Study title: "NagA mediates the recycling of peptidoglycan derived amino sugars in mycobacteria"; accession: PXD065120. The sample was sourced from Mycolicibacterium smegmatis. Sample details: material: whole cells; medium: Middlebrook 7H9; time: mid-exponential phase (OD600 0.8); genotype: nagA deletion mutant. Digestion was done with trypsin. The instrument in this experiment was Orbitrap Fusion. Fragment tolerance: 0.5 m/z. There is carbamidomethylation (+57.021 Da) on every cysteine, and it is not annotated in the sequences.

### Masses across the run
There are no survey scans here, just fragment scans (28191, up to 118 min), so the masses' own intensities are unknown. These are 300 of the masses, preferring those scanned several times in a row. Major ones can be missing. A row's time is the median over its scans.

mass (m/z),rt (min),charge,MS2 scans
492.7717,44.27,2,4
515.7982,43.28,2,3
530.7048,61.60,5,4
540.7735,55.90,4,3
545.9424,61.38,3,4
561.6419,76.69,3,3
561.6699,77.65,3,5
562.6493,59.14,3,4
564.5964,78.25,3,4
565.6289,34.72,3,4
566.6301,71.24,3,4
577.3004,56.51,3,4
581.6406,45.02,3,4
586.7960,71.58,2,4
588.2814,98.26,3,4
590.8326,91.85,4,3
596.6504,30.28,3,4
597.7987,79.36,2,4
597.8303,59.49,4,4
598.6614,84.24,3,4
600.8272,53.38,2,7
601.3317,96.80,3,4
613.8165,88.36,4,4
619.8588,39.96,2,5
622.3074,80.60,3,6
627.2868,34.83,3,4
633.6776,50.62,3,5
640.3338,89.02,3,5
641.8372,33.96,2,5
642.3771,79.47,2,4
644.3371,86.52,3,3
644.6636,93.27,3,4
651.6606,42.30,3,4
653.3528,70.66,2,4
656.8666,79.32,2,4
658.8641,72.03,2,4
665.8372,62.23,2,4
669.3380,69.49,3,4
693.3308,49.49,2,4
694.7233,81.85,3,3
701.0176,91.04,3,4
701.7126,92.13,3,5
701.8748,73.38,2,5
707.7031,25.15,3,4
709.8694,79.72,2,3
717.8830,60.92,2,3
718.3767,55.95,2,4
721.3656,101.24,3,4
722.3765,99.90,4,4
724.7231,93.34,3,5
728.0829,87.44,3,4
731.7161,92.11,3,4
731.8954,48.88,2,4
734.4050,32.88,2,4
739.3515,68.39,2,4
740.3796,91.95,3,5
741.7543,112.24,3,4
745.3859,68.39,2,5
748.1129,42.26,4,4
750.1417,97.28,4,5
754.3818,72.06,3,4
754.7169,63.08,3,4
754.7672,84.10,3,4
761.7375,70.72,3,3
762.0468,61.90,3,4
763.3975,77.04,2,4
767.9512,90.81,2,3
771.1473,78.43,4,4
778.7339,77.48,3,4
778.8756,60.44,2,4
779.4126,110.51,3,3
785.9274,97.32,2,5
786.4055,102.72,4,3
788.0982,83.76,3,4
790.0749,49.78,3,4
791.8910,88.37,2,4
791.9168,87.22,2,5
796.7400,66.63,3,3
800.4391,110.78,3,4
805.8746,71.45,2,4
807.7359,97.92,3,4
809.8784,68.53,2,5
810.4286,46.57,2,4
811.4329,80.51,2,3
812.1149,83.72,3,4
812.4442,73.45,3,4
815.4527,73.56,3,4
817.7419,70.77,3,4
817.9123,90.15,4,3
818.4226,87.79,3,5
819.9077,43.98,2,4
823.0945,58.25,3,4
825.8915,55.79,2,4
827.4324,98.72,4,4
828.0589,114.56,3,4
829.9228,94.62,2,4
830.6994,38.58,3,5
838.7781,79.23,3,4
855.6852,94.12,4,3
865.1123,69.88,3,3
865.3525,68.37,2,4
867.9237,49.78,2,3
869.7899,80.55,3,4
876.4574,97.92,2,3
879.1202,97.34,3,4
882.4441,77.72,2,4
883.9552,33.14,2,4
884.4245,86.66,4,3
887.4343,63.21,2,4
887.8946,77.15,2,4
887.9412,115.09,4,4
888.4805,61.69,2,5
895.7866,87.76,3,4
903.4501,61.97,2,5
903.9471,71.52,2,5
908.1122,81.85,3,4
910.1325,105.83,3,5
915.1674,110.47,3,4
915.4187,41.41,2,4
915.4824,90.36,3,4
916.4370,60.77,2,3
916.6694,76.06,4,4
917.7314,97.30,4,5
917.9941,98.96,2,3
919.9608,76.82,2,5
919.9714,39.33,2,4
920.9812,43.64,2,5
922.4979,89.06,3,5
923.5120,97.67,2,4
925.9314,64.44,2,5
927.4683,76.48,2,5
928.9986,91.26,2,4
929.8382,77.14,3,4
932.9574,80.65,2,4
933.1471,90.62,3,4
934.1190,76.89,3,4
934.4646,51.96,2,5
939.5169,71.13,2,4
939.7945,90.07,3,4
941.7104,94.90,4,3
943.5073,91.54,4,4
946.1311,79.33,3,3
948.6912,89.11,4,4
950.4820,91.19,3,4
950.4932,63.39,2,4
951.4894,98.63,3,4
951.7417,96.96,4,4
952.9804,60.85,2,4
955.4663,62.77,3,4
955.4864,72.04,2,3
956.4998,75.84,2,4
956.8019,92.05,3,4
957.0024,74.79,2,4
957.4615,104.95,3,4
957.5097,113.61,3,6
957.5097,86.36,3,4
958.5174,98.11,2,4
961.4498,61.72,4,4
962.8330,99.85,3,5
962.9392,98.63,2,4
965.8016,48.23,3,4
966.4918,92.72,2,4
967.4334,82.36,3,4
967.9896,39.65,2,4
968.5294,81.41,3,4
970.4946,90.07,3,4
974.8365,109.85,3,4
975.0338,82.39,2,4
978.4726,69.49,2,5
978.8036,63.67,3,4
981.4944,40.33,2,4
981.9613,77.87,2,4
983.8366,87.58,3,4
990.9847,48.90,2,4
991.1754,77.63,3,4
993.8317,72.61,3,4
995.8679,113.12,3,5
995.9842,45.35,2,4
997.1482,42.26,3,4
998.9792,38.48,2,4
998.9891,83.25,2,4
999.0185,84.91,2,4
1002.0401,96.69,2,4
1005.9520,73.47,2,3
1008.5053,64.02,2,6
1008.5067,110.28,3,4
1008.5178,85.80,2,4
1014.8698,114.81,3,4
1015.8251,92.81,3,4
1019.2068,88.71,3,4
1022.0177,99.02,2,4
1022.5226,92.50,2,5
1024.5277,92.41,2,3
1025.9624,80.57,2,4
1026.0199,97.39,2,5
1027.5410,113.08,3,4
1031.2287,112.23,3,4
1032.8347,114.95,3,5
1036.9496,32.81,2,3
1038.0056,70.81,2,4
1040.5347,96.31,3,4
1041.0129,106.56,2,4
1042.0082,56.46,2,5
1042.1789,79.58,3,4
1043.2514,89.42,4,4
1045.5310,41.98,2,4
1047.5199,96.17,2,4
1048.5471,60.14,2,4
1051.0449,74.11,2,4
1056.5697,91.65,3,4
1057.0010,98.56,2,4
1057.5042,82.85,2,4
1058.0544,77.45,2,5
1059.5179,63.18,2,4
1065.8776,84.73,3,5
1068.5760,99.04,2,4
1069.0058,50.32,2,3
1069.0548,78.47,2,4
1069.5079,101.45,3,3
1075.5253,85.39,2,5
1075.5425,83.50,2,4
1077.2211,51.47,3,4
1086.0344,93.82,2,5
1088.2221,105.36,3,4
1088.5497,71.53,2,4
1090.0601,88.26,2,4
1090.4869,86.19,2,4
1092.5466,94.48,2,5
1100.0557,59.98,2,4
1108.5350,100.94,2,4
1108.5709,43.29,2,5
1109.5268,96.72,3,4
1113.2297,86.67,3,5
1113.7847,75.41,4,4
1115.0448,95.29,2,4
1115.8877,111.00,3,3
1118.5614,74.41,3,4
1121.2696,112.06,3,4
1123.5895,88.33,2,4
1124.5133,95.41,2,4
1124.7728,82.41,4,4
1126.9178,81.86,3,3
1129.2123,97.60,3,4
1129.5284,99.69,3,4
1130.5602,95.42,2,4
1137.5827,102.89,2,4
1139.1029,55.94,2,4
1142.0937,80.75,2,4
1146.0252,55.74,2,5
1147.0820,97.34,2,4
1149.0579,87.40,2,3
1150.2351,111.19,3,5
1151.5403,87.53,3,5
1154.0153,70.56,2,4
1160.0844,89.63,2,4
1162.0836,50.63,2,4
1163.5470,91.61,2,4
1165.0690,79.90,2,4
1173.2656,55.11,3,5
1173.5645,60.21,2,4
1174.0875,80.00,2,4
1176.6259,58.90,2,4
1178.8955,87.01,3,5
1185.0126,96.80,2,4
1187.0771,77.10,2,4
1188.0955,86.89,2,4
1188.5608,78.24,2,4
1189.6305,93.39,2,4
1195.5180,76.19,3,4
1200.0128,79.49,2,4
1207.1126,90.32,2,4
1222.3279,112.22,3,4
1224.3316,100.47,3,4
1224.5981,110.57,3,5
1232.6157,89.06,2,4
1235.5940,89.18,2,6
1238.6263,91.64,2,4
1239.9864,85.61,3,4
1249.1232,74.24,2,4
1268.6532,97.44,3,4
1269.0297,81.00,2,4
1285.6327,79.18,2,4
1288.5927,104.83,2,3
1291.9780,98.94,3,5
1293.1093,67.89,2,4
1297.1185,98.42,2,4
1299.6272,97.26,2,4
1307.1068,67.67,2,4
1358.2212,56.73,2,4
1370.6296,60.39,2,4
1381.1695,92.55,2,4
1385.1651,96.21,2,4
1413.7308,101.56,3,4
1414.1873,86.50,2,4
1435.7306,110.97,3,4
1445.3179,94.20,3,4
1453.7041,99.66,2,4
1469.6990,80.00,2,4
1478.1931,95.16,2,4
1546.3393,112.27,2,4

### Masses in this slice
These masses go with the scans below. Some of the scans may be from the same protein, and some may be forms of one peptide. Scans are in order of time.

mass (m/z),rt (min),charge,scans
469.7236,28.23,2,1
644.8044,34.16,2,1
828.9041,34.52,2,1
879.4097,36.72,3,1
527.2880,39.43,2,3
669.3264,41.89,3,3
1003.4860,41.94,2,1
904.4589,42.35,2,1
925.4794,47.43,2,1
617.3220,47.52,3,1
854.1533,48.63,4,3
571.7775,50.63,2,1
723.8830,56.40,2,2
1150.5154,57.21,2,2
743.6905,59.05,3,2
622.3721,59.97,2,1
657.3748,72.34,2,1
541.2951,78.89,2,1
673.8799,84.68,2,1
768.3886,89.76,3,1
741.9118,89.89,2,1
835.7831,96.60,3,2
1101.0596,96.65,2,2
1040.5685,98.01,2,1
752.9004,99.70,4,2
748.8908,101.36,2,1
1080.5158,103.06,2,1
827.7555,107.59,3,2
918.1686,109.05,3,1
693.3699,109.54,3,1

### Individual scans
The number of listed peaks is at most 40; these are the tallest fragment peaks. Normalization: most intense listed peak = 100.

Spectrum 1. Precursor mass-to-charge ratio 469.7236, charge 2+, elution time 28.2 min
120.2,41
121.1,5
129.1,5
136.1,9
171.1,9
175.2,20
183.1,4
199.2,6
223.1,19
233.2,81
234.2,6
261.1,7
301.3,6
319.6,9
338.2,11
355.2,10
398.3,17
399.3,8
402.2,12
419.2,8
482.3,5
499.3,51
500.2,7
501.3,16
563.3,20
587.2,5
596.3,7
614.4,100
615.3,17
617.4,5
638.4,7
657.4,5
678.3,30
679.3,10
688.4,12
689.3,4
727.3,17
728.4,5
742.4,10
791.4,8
Fragment ions:
175.2 y1
419.2 y3
563.3 y5
678.3 y6
791.4 y7
261.1 b2
617.4 b6
402.2 y3-NH3
233.2 a2
679.3 y6 iso1
Candidate peptides:
* FLDGSPM[Oxidation]R | confident

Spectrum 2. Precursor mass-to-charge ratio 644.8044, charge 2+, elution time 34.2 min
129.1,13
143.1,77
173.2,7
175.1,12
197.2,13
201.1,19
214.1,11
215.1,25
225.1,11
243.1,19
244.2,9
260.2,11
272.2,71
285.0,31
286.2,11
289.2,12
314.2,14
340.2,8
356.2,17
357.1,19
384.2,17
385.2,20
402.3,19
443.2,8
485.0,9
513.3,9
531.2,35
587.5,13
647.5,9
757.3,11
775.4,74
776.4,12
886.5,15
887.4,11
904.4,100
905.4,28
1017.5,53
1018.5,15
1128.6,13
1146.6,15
Fragment ions:
175.1 y1
289.2 y2
402.3 y3
531.2 y4
775.4 y6
904.4 y7
1017.5 y8
1146.6 y9
143.1 b2
272.2 b3
385.2 b4
384.2 y3-H2O
513.3 y4-H2O
757.3 y6-H2O
886.5 y7-H2O
1128.6 y9-H2O
776.4 y6 iso1
905.4 y7 iso1
1018.5 y8 iso1
Candidate peptides:
* AAELEEDELNR | confident

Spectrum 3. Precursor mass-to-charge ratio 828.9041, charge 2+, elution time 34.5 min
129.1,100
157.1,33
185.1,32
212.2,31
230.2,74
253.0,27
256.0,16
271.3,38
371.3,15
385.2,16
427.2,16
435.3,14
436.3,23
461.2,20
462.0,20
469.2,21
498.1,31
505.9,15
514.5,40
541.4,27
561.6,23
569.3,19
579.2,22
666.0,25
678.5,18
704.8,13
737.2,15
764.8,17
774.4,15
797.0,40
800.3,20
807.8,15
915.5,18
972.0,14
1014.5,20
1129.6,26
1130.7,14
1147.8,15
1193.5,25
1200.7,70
Fragment ions:
435.3 y3
1193.5 y10
666.0 y11++
737.2 y13++
185.1 b2
256.0 b3
579.2 b6
678.5 b7
157.1 a2
436.3 a5
Candidate peptides:
* AIAAHDVEQATDIM[Oxidation]R | confident

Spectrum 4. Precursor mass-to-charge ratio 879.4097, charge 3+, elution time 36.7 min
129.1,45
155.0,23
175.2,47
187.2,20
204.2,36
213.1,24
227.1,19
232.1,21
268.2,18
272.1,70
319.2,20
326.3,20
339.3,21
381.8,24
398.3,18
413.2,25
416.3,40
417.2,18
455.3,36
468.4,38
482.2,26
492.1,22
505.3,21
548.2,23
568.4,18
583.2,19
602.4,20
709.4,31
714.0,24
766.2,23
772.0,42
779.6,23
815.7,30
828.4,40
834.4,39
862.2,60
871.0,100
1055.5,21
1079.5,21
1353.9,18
Fragment ions:
204.2 y2
319.2 y3
416.3 y4
602.4 y6
828.4 y8
779.6 y15++
455.3 b9++
1079.5 b11
129.1 y1-H2O
187.2 y2-NH3
398.3 y4-H2O
709.4 b7 or b15++
Candidate peptides:
* HAKGEEGAEVAPGLAEDM[Oxidation]PEVSPDGK | fairly confident

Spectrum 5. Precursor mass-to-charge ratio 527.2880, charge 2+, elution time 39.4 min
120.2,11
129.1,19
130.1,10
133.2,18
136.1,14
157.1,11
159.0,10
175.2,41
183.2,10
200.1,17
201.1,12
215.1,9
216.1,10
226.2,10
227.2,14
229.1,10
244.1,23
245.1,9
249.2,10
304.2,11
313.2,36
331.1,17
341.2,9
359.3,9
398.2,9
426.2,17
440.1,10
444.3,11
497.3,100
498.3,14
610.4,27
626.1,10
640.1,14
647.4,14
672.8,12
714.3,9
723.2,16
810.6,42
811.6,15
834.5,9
Fragment ions:
175.2 y1
497.3 y4
249.2 y4++
610.4 y5
810.6 y7
244.1 b2
331.1 b3
444.3 b4
157.1 y1-H2O
226.2 b2-H2O
227.2 b2-NH3
313.2 b3-H2O
426.2 b4-H2O
216.1 a2
498.3 y4 iso1
811.6 y7 iso1
Candidate peptides:
* DQSLLPPQR | confident

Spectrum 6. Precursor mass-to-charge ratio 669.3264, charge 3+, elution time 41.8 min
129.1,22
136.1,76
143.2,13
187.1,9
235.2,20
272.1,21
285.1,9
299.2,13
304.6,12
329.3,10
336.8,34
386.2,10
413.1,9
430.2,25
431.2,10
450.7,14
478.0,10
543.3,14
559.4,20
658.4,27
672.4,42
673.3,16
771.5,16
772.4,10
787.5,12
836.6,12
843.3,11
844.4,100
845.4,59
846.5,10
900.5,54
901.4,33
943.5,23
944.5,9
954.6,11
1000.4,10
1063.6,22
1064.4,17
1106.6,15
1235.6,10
Fragment ions:
329.3 y3
430.2 y4
559.4 y5
658.4 y6
787.5 y7
844.4 y8
943.5 y9
1106.6 y10
1235.6 y11
299.2 b3
543.3 b5
672.4 b6
336.8 b6++
771.5 b7
386.2 b7++
900.5 b8
450.7 b8++
1063.6 b9
129.1 a1
272.1 y2 or b5++
136.1 Y immonium
431.2 y4 iso1
673.3 b6 iso1
845.4 y8 iso1
901.4 b8 iso1
944.5 y9 iso1
1064.4 b9 iso1
Candidate peptides:
* RAAPM[Oxidation]EVEYVGEVETGPR | confident

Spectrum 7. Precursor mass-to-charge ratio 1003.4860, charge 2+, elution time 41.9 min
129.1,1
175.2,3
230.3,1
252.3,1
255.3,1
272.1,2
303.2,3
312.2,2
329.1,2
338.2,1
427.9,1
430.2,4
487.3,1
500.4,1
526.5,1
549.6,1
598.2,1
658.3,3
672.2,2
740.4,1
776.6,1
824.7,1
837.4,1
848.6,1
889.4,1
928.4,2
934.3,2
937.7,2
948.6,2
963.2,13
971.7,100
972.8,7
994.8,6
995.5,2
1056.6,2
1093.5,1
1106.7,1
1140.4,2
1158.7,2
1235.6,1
Same neutral mass as scan 6, at another charge and at about the same time. The peaks in common include scan 6's y3, y4 and y6.
Fragment ions:
175.2 y1
272.1 y2
329.1 y3
430.2 y4
658.3 y6
Candidate peptides:
* RAAPM[Oxidation]EVEYVGEVETGPR | fairly confident

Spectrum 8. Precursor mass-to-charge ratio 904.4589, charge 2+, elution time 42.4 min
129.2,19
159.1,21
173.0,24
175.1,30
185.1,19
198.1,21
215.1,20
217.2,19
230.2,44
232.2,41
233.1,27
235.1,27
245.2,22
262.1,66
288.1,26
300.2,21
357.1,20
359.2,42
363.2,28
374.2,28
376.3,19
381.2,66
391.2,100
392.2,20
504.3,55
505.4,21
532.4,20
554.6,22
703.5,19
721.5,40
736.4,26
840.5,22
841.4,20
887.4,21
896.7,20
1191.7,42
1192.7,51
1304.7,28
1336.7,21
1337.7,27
Fragment ions:
376.3 y3
505.4 y4
721.5 y6
1191.7 y10
1304.7 y11
262.1 b2
391.2 b3
504.3 b4
129.2 y1-H2O
245.2 b2-NH3
374.2 b3-NH3
363.2 a3
392.2 b3 iso1
Candidate peptides:
* M[Oxidation]NELLTQQLTDETKK | confident

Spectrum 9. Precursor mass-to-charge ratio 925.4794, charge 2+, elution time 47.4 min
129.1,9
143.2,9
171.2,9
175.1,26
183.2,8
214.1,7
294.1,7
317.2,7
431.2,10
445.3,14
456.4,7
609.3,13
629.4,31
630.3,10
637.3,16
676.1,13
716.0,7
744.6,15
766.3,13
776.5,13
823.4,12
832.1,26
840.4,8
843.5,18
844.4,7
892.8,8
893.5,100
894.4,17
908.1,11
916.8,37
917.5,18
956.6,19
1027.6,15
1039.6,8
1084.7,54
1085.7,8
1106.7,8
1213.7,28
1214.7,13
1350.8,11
Fragment ions:
175.1 y1
317.2 y3
445.3 y4
629.4 y6
744.6 y7
843.5 y8
956.6 y9
1027.6 y10
1084.7 y11
1213.7 y12
1350.8 y13
676.1 y13++
776.5 y15++
840.4 y16++
171.2 b2
637.3 b6
766.3 b7
823.4 b8
1106.7 b11
143.2 a2
609.3 a6
916.8 prec-H2O++
630.3 y6 iso1
844.4 y8 iso1
1085.7 y11 iso1
1214.7 y12 iso1
Candidate peptides:
* AVQSNHEGALVDAIQAAR | confident

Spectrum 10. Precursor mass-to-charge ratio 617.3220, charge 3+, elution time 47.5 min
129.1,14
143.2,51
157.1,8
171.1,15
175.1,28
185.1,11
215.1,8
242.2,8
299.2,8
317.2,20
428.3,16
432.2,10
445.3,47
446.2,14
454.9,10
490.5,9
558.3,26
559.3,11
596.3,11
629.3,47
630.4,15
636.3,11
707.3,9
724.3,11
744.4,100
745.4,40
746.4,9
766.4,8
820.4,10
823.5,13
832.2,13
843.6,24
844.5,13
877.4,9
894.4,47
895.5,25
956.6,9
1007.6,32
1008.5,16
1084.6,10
Same neutral mass as scan 9, at another charge and at about the same time. Shared peaks include scan 9's y1, y3, y4, y6, y7, y8, y9 and y11.
Fragment ions:
175.1 y1
317.2 y3
445.3 y4
558.3 y5
629.3 y6
744.4 y7
843.6 y8
956.6 y9
1084.6 y11
171.1 b2
299.2 b3
766.4 b7
823.5 b8
894.4 b9
1007.6 b10
157.1 y1-H2O
428.3 y4-NH3
877.4 b9-NH3
143.2 a2
446.2 y4 iso1
559.3 y5 iso1
630.4 y6 iso1
745.4 y7 iso1
844.5 y8 iso1
895.5 b9 iso1
1008.5 b10 iso1
Candidate peptides:
* AVQSNHEGALVDAIQAAR | confident

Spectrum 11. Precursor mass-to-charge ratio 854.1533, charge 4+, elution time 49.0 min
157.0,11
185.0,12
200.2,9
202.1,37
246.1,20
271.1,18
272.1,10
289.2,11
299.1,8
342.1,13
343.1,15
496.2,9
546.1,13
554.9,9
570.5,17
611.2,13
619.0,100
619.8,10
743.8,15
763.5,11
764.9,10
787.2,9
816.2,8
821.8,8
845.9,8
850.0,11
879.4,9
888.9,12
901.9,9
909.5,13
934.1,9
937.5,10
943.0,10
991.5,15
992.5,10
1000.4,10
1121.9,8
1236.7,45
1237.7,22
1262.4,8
Fragment ions:
246.1 y2
1236.7 y11
619.0 y11++
1000.4 y17++
202.1 b2
289.2 b3
185.0 b2-NH3
271.1 b3-H2O
342.1 b4-H2O
343.1 b4-NH3
570.5 y10++ or b6-NH3
909.5 y8-H2O or y23+++
850.0 prec-H2O++++
1237.7 y11 iso1
Candidate peptides:
* SNSAQVTDIEQNKTDFM[Oxidation]HDPPDADRLPEVK | fairly confident

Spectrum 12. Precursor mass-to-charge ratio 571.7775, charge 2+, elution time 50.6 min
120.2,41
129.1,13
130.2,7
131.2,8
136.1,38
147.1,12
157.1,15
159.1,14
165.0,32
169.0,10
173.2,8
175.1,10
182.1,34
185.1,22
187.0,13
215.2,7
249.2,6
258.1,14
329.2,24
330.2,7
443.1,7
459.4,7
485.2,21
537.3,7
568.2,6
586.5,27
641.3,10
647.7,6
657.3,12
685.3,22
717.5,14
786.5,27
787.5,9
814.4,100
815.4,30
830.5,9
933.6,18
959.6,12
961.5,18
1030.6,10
Fragment ions:
182.1 y1
329.2 y2
485.2 b4
586.5 b5
685.3 b6
814.4 b7
961.5 b8
165.0 y1-NH3
568.2 b5-H2O
786.5 a7
120.2 F immonium
136.1 Y immonium
815.4 b7 iso1
Candidate peptides:
* NRVDTVEFY | confident

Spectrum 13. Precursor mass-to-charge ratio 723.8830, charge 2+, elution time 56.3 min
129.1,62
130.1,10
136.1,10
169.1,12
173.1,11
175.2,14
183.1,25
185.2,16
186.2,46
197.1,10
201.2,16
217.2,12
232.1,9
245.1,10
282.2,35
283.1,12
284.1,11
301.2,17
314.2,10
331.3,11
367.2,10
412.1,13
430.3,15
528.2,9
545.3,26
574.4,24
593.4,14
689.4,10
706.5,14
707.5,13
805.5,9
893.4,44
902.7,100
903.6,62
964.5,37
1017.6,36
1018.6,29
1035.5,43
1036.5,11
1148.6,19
Fragment ions:
175.2 y1
331.3 y3
593.4 y5
706.5 y6
805.5 y7
902.7 y8
1017.6 y9
245.1 b2
545.3 b5
314.2 y3-NH3
689.4 y6-NH3
528.2 b5-NH3
217.2 a2
430.3 b4 or y4
136.1 Y immonium
903.6 y8 iso1
1018.6 y9 iso1
Candidate peptides:
* DEGKDPVLYVVGR | confident

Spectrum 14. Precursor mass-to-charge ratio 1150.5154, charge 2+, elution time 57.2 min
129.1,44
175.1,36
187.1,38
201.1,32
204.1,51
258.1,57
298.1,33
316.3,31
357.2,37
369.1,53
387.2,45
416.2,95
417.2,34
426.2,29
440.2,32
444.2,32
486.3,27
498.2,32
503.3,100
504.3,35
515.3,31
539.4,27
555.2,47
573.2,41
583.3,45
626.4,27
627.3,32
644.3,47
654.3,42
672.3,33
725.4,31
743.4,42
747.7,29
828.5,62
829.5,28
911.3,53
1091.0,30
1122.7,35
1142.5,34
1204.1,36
Relative to scan 4, this peptide measures about 336.19 Da lighter. The peaks in common include that scan's y2, y4 and y8. Moved by the same mass: scan 4's b11 to 743.4 (b8 here).
Fragment ions:
204.1 y2
416.2 y4
503.3 y5
828.5 y8
187.1 b2
316.3 b3
444.2 b5
573.2 b6
672.3 b7
743.4 b8
129.1 y1-H2O
486.3 y5-NH3
298.1 b3-H2O
426.2 b5-H2O
555.2 b6-H2O
654.3 b7-H2O
644.3 a7
417.2 y4 iso1
504.3 y5 iso1
829.5 y8 iso1
Candidate peptides:
* GEEGAEVAPGLAEDM[Oxidation]PEVSPDGK | fairly confident

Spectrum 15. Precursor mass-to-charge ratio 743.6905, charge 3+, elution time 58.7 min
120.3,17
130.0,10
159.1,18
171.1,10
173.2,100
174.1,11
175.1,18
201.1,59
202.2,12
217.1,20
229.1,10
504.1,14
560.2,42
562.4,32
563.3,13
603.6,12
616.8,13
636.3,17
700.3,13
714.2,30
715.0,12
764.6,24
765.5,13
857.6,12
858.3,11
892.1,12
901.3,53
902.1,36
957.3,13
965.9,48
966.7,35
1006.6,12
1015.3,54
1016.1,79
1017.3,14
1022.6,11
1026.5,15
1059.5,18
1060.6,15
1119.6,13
Fragment ions:
175.1 y1
1006.6 y8
714.2 y12++
764.6 y13++
857.6 y14++
901.3 y15++
965.9 y16++
1015.3 y17++
201.1 b2
229.1 y2-NH3
892.1 y15-H2O++
173.2 a2
120.3 F immonium
159.1 W immonium
Candidate peptides:
* TVVESWTGFSERPTYENAR | fairly confident

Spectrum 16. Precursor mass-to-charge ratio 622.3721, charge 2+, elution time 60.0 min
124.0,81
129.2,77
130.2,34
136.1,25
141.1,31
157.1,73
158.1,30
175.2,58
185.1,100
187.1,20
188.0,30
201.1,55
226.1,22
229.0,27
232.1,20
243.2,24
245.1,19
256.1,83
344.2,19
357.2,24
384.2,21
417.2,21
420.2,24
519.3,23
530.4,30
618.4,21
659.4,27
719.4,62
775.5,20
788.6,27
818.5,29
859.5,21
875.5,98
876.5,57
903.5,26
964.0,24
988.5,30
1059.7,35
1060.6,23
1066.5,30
Fragment ions:
175.2 y1
420.2 y4
519.3 y5
618.4 y6
719.4 y7
818.5 y8
875.5 y9
988.5 y10
1059.7 y11
530.4 y11++
185.1 b2
256.1 b3
245.1 y2-NH3
157.1 a2 or y1-H2O
876.5 y9 iso1
1060.6 y11 iso1
Candidate peptides:
* LAALGVTVVGTSR | confident

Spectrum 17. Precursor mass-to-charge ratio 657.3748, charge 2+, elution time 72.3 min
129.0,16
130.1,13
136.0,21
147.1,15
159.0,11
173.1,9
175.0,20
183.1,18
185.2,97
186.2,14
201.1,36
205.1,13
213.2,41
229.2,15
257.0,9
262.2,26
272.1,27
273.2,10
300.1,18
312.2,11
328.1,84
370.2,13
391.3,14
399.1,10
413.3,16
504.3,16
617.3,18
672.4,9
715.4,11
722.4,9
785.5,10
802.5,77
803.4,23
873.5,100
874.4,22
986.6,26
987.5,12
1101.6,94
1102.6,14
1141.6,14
Fragment ions:
175.0 y1
262.2 y2
391.3 y3
504.3 y4
617.3 y5
802.5 y7
873.5 y8
986.6 y9
1101.6 y10
213.2 b2
328.1 b3
785.5 y7-NH3
185.2 a2
300.1 a3
413.3 a4
803.4 y7 iso1
874.4 y8 iso1
987.5 y9 iso1
1102.6 y10 iso1
Candidate peptides:
* LVDIAGQIIESR | confident

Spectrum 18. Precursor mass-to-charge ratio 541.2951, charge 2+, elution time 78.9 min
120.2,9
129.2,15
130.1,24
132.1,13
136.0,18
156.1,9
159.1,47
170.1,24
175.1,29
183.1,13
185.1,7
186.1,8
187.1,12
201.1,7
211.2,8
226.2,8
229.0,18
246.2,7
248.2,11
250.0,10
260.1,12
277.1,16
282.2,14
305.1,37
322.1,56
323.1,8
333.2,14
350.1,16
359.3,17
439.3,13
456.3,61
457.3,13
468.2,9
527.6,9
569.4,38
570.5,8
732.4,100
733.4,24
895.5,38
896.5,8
Fragment ions:
175.1 y1
246.2 y2
359.3 y3
456.3 y4
569.4 y5
732.4 y6
895.5 y7
350.1 b2
439.3 y4-NH3
322.1 a2
136.0 Y immonium
457.3 y4 iso1
570.5 y5 iso1
733.4 y6 iso1
896.5 y7 iso1
Candidate peptides:
* WYYLPIAR | confident

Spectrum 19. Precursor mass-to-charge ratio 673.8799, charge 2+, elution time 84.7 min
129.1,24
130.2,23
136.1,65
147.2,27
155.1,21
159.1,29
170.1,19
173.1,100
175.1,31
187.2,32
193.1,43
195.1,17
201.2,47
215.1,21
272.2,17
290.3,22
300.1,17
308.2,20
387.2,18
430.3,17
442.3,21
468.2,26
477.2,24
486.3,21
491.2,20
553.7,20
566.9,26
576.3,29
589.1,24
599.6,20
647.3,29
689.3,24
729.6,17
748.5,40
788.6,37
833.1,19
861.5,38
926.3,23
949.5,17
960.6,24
Fragment ions:
147.2 y1
491.2 y5
647.3 y7
748.5 y8
861.5 y9
960.6 y10
201.2 b2
272.2 b3
387.2 b4
486.3 b5
129.1 y1-H2O
468.2 b5-H2O
173.1 a2
Candidate peptides:
* SLADVLTGVTTAAK | confident

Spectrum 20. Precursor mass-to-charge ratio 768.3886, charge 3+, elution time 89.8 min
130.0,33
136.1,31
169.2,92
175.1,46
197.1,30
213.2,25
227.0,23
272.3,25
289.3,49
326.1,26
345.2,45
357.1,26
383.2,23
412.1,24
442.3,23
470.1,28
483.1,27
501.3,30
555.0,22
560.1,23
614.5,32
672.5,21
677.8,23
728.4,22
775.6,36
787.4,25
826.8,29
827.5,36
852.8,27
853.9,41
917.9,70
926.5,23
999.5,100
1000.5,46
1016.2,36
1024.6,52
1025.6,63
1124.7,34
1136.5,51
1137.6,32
Fragment ions:
175.1 y1
345.2 y3
672.5 y6
787.4 y7
999.5 y9
1136.5 y10
852.8 y16++
917.9 y17++
470.1 b5
442.3 y4-H2O or a5
1000.5 y9 iso1
1137.6 y10 iso1
Candidate peptides:
* SGEPVEGVAELVHPDDLVDAVR | fairly confident

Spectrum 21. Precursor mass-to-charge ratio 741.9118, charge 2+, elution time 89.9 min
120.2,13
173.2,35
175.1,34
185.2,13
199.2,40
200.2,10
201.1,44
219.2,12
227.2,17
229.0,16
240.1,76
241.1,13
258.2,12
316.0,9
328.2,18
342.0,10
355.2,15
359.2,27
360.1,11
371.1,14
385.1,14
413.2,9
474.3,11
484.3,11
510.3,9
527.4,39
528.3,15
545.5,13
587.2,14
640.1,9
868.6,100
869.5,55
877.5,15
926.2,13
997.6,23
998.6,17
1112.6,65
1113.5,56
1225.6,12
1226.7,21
Fragment ions:
175.1 y1
359.2 y3
474.3 y4
868.6 y8
997.6 y9
1112.6 y10
1225.6 y11
258.2 b3
371.1 b4
240.1 b3-H2O
587.2 y5 or a6
869.5 y8 iso1
998.6 y9 iso1
1113.5 y10 iso1
Candidate peptides:
* GTVIDEPALIDALR | confident

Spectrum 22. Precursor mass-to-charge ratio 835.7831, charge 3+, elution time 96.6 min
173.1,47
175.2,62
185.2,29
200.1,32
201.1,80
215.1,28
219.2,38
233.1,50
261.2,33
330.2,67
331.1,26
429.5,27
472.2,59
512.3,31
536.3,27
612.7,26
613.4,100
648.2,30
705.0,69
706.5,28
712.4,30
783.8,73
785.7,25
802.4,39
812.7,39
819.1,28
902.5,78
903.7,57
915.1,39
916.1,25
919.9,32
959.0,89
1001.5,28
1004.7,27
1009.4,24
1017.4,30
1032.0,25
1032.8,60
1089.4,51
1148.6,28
Relative to scan 13, the neutral mass is about 1058.58 Da heavier. Shared peaks include that scan's y1, y6, y8 and y9.
Fragment ions:
175.2 y1
706.5 y6
902.5 y8
1017.4 y9
915.1 y16++
959.0 y17++
1032.0 y18++
201.1 b2
330.2 b3
215.1 y2-NH3
173.1 a2
802.4 b14++ or y14++
903.7 y8 iso1
Candidate peptides:
* AEELFSLLRDEGKDPVLYVVGR | confident

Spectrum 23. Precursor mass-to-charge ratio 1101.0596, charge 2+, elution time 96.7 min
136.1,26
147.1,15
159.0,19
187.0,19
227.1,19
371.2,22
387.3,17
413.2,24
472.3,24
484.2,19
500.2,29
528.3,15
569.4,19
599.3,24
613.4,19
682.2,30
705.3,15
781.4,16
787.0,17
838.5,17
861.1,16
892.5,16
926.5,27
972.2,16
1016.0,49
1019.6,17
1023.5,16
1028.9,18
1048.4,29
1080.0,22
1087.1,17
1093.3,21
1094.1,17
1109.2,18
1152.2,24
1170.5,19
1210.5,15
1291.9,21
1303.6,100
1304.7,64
Fragment ions:
147.1 y1
1048.4 y10
1303.6 y13
387.3 b4
500.2 b5
599.3 b6
413.2 y4-H2O
187.0 a2
472.3 a5
1304.7 y13 iso1
Candidate peptides:
* DVDGIVVSLPGTAATENMVNAK | fairly confident

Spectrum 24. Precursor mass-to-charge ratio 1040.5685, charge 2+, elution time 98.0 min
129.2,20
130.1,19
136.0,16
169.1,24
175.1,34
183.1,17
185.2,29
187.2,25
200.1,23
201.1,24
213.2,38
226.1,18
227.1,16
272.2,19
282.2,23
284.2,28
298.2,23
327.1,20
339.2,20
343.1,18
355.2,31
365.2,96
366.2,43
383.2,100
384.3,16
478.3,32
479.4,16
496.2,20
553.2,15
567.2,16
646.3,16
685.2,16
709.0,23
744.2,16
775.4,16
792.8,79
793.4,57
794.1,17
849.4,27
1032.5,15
Fragment ions:
175.1 y1
383.2 b3
496.2 b4
365.2 b3-H2O
478.3 b4-H2O
355.2 a3
792.8 y13++ or b13++
384.3 b3 iso1
Candidate peptides:
* EPRIDFIRDQSLLPPQR | doubtful

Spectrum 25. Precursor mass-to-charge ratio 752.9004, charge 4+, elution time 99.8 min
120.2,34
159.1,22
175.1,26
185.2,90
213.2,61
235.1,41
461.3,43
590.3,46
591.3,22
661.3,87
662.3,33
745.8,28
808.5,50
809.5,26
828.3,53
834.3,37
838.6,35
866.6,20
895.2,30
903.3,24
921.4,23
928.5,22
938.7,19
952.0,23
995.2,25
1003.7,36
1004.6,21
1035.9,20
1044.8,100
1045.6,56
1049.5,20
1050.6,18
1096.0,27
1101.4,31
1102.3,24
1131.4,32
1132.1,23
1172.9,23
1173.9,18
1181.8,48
Fragment ions:
175.1 y1
461.3 y4
590.3 y5
661.3 y6
808.5 y7
921.4 y8
903.3 y16++
1096.0 y20++
1131.4 y21++
1181.8 y22++
213.2 b2
838.6 b16++
895.2 b17++
952.0 b18++
1044.8 b20++
1101.4 b21++
185.2 a2
1003.7 y18++ or b10
1035.9 b20-H2O++ or b20-NH3++
120.2 F immonium
591.3 y5 iso1
662.3 y6 iso1
809.5 y7 iso1
Candidate peptides:
* VLISPHTAALNSAEDRLIADLFAENATR | confident

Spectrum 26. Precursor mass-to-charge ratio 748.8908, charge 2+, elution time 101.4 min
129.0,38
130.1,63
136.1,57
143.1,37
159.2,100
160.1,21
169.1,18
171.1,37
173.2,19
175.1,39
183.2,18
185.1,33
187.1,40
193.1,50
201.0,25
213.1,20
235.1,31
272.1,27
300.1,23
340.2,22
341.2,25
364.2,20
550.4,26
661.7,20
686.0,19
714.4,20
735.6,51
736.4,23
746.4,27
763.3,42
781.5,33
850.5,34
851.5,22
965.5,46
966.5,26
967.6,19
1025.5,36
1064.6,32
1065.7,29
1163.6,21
Fragment ions:
175.1 y1
550.4 y4
1025.5 y9
187.1 b2
169.1 b2-H2O
341.2 b4-H2O
159.2 a2
Candidate peptides:
* SVTALAAEFGFEVR | fairly confident

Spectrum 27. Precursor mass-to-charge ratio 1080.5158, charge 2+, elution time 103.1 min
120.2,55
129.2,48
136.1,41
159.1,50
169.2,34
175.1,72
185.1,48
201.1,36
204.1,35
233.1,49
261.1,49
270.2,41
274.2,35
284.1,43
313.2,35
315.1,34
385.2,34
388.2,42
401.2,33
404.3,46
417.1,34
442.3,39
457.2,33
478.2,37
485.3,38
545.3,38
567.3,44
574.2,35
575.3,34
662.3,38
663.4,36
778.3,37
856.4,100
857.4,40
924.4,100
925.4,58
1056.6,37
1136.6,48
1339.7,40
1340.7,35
Fragment ions:
204.1 y2
404.3 y4
567.3 y5
924.4 y9
1136.6 y11
274.2 b3
388.2 b5
574.2 b7
129.2 y1-H2O
169.2 b2-H2O
313.2 b4-H2O
457.2 b6-H2O
159.1 a2
120.2 F immonium
136.1 Y immonium
Candidate peptides:
* ADSGGSVFFGVIVGANDYAEGK | fairly confident

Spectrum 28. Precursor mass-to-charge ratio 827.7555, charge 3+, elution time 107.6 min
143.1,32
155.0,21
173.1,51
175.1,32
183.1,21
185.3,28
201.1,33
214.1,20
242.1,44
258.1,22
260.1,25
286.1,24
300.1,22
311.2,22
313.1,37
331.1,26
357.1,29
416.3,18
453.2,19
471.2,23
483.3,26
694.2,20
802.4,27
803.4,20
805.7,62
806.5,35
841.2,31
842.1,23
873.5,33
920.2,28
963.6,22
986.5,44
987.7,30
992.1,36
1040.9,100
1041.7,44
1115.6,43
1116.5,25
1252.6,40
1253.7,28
Fragment ions:
175.1 y1
416.3 y3
802.4 y6
873.5 y7
986.5 y8
1115.6 y9
1252.6 y10
805.7 y13++
841.2 y14++
920.2 y16++
963.6 y17++
992.1 y18++
1040.9 y19++
694.2 y19+++
143.1 b2
258.1 b3
286.1 y2-NH3
471.2 a6
987.7 y8 iso1
1116.5 y9 iso1
1253.7 y10 iso1
Candidate peptides:
* AADGSPGSSAAPLFHEIASWLLQR | confident

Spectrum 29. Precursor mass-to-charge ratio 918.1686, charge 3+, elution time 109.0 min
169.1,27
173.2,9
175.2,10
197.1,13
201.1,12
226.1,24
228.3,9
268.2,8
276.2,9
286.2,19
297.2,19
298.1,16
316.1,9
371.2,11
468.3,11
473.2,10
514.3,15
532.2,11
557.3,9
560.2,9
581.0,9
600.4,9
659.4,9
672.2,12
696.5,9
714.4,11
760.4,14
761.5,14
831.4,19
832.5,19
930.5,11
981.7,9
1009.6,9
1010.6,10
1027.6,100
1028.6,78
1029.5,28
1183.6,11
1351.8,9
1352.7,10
Fragment ions:
175.2 y1
473.2 y5
560.2 y6
659.4 y7
760.4 y8
831.4 y9
930.5 y10
1183.6 y13
1351.8 y15
286.2 b3
714.4 b7
268.2 b3-H2O
201.1 a2
371.2 a4
514.3 b5 or y11++
1009.6 b10-H2O or y11-H2O
1010.6 y11-NH3 or b10-NH3
1027.6 y11 or b10
Candidate peptides:
* LDGLDSLLSIVQM[Oxidation]PAGVPVATVSIGGAR | fairly confident

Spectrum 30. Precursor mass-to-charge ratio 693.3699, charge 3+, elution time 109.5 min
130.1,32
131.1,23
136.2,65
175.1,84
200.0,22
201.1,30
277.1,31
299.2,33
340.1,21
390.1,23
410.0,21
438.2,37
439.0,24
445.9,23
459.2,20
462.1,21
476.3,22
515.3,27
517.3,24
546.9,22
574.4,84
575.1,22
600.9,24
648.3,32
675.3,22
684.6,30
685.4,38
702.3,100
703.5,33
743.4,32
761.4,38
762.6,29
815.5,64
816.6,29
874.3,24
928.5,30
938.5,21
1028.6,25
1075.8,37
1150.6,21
Fragment ions:
175.1 y1
517.3 y4
574.4 y5
702.3 y6
815.5 y7
928.5 y8
200.0 b2
299.2 b3
648.3 b6
761.4 b7
1150.6 b10
685.4 y6-NH3
743.4 b7-H2O
136.2 Y immonium
703.5 y6 iso1
816.6 y7 iso1
Candidate peptides:
* QAVYDAIIEM[Oxidation]IIQGTLQR | confident

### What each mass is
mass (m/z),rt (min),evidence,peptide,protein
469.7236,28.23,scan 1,FLDGSPM[Oxidation]R,"D-isomer specific 2-hydroxyacid dehydrogenase, NAD-binding (A0QXT8)"
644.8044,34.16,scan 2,AAELEEDELNR,"D-isomer specific 2-hydroxyacid dehydrogenase, NAD-binding (A0QXT8)"
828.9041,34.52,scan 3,AIAAHDVEQATDIM[Oxidation]R,GntR-family transcriptional regulator (I7G2L2)
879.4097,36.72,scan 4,HAKGEEGAEVAPGLAEDM[Oxidation]PEVSPDGK,"Extracellular solute-binding protein, family protein 5, putative (A0QQ65)"
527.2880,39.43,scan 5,DQSLLPPQR,"D-isomer specific 2-hydroxyacid dehydrogenase, NAD-binding (A0QXT8)"
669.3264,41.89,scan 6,RAAPM[Oxidation]EVEYVGEVETGPR,atpG
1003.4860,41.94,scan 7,RAAPM[Oxidation]EVEYVGEVETGPR,atpG
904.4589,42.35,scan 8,M[Oxidation]NELLTQQLTDETKK,"Extracellular solute-binding protein, family protein 5, putative (A0QQ65)"
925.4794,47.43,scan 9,AVQSNHEGALVDAIQAAR,aroQ
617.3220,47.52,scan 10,AVQSNHEGALVDAIQAAR,aroQ
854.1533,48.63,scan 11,SNSAQVTDIEQNKTDFM[Oxidation]HDPPDADRLPEVK,"Extracellular solute-binding protein, family protein 5, putative (A0QQ65)"
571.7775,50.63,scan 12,NRVDTVEFY,"D-isomer specific 2-hydroxyacid dehydrogenase, NAD-binding (A0QXT8)"
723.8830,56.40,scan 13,DEGKDPVLYVVGR,atpG
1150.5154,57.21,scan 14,GEEGAEVAPGLAEDM[Oxidation]PEVSPDGK,"Extracellular solute-binding protein, family protein 5, putative (A0QQ65)"
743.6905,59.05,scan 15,TVVESWTGFSERPTYENAR,atpG
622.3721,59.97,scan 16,LAALGVTVVGTSR,"D-isomer specific 2-hydroxyacid dehydrogenase, NAD-binding (A0QXT8)"
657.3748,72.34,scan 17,LVDIAGQIIESR,Response regulator receiver and ANTAR domain protein (I7FNX5)
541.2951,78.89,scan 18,WYYLPIAR,GntR-family transcriptional regulator (I7G2L2)
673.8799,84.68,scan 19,SLADVLTGVTTAAK,Response regulator receiver and ANTAR domain protein (I7FNX5)
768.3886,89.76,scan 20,SGEPVEGVAELVHPDDLVDAVR,"D-isomer specific 2-hydroxyacid dehydrogenase, NAD-binding (A0QXT8)"
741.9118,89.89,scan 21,GTVIDEPALIDALR,"D-isomer specific 2-hydroxyacid dehydrogenase, NAD-binding (A0QXT8)"
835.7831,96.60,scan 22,AEELFSLLRDEGKDPVLYVVGR,atpG
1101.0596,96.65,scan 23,DVDGIVVSLPGTAATENMVNAK,"D-isomer specific 2-hydroxyacid dehydrogenase, NAD-binding (A0QXT8)"
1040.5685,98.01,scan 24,EPRIDFIRDQSLLPPQR (only a guess),"D-isomer specific 2-hydroxyacid dehydrogenase, NAD-binding (A0QXT8), if the peptide is right"
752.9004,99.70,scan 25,VLISPHTAALNSAEDRLIADLFAENATR,"D-isomer specific 2-hydroxyacid dehydrogenase, NAD-binding (A0QXT8)"
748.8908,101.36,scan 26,SVTALAAEFGFEVR,aroQ
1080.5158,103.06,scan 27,ADSGGSVFFGVIVGANDYAEGK,"Extracellular solute-binding protein, family protein 5, putative (A0QQ65)"
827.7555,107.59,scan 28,AADGSPGSSAAPLFHEIASWLLQR,pbpB
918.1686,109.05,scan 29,LDGLDSLLSIVQM[Oxidation]PAGVPVATVSIGGAR,purE
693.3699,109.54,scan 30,QAVYDAIIEM[Oxidation]IIQGTLQR,GntR-family transcriptional regulator (I7G2L2)

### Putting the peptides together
- Scans 1, 2, 5, 12, 16, 20, 21, 23 and 25: 9 peptides of D-isomer specific 2-hydroxyacid dehydrogenase, NAD-binding (MSMEG_3422, A0QXT8). These scans cover residues 27-35, 103-113, 184-240, 257-270 and 299-343 of its 343 residues. Scan 24 may belong here too.
- Scans 3, 18 and 30: 3 peptides of GntR-family transcriptional regulator (MSMEI_0163, I7G2L2). These scans cover residues 87-104, 237-244 and 260-274 of its 295 residues.
- Scans 4, 8, 11, 14 and 27: 5 peptides of Extracellular solute-binding protein, family protein 5, putative (MSMEG_0643, A0QQ65). These scans cover residues 80-105, 138-159, 264-293 and 485-499 of its 551 residues.
- Scans 6, 7, 13, 15 and 22: 4 peptides of ATP synthase gamma chain (atpG, A0R201). These scans cover residues 100-121, 133-151 and 202-219 of its 307 residues.
- Scans 9, 10 and 26: 2 peptides of 3-dehydroquinate dehydratase (aroQ, A0QTQ0). These scans cover residues 36-67 of its 145 residues.
- Scans 17 and 19: 2 peptides of Response regulator receiver and ANTAR domain protein (MSMEI_6559, I7FNX5). These scans cover residues 30-43 and 220-231 of its 231 residues.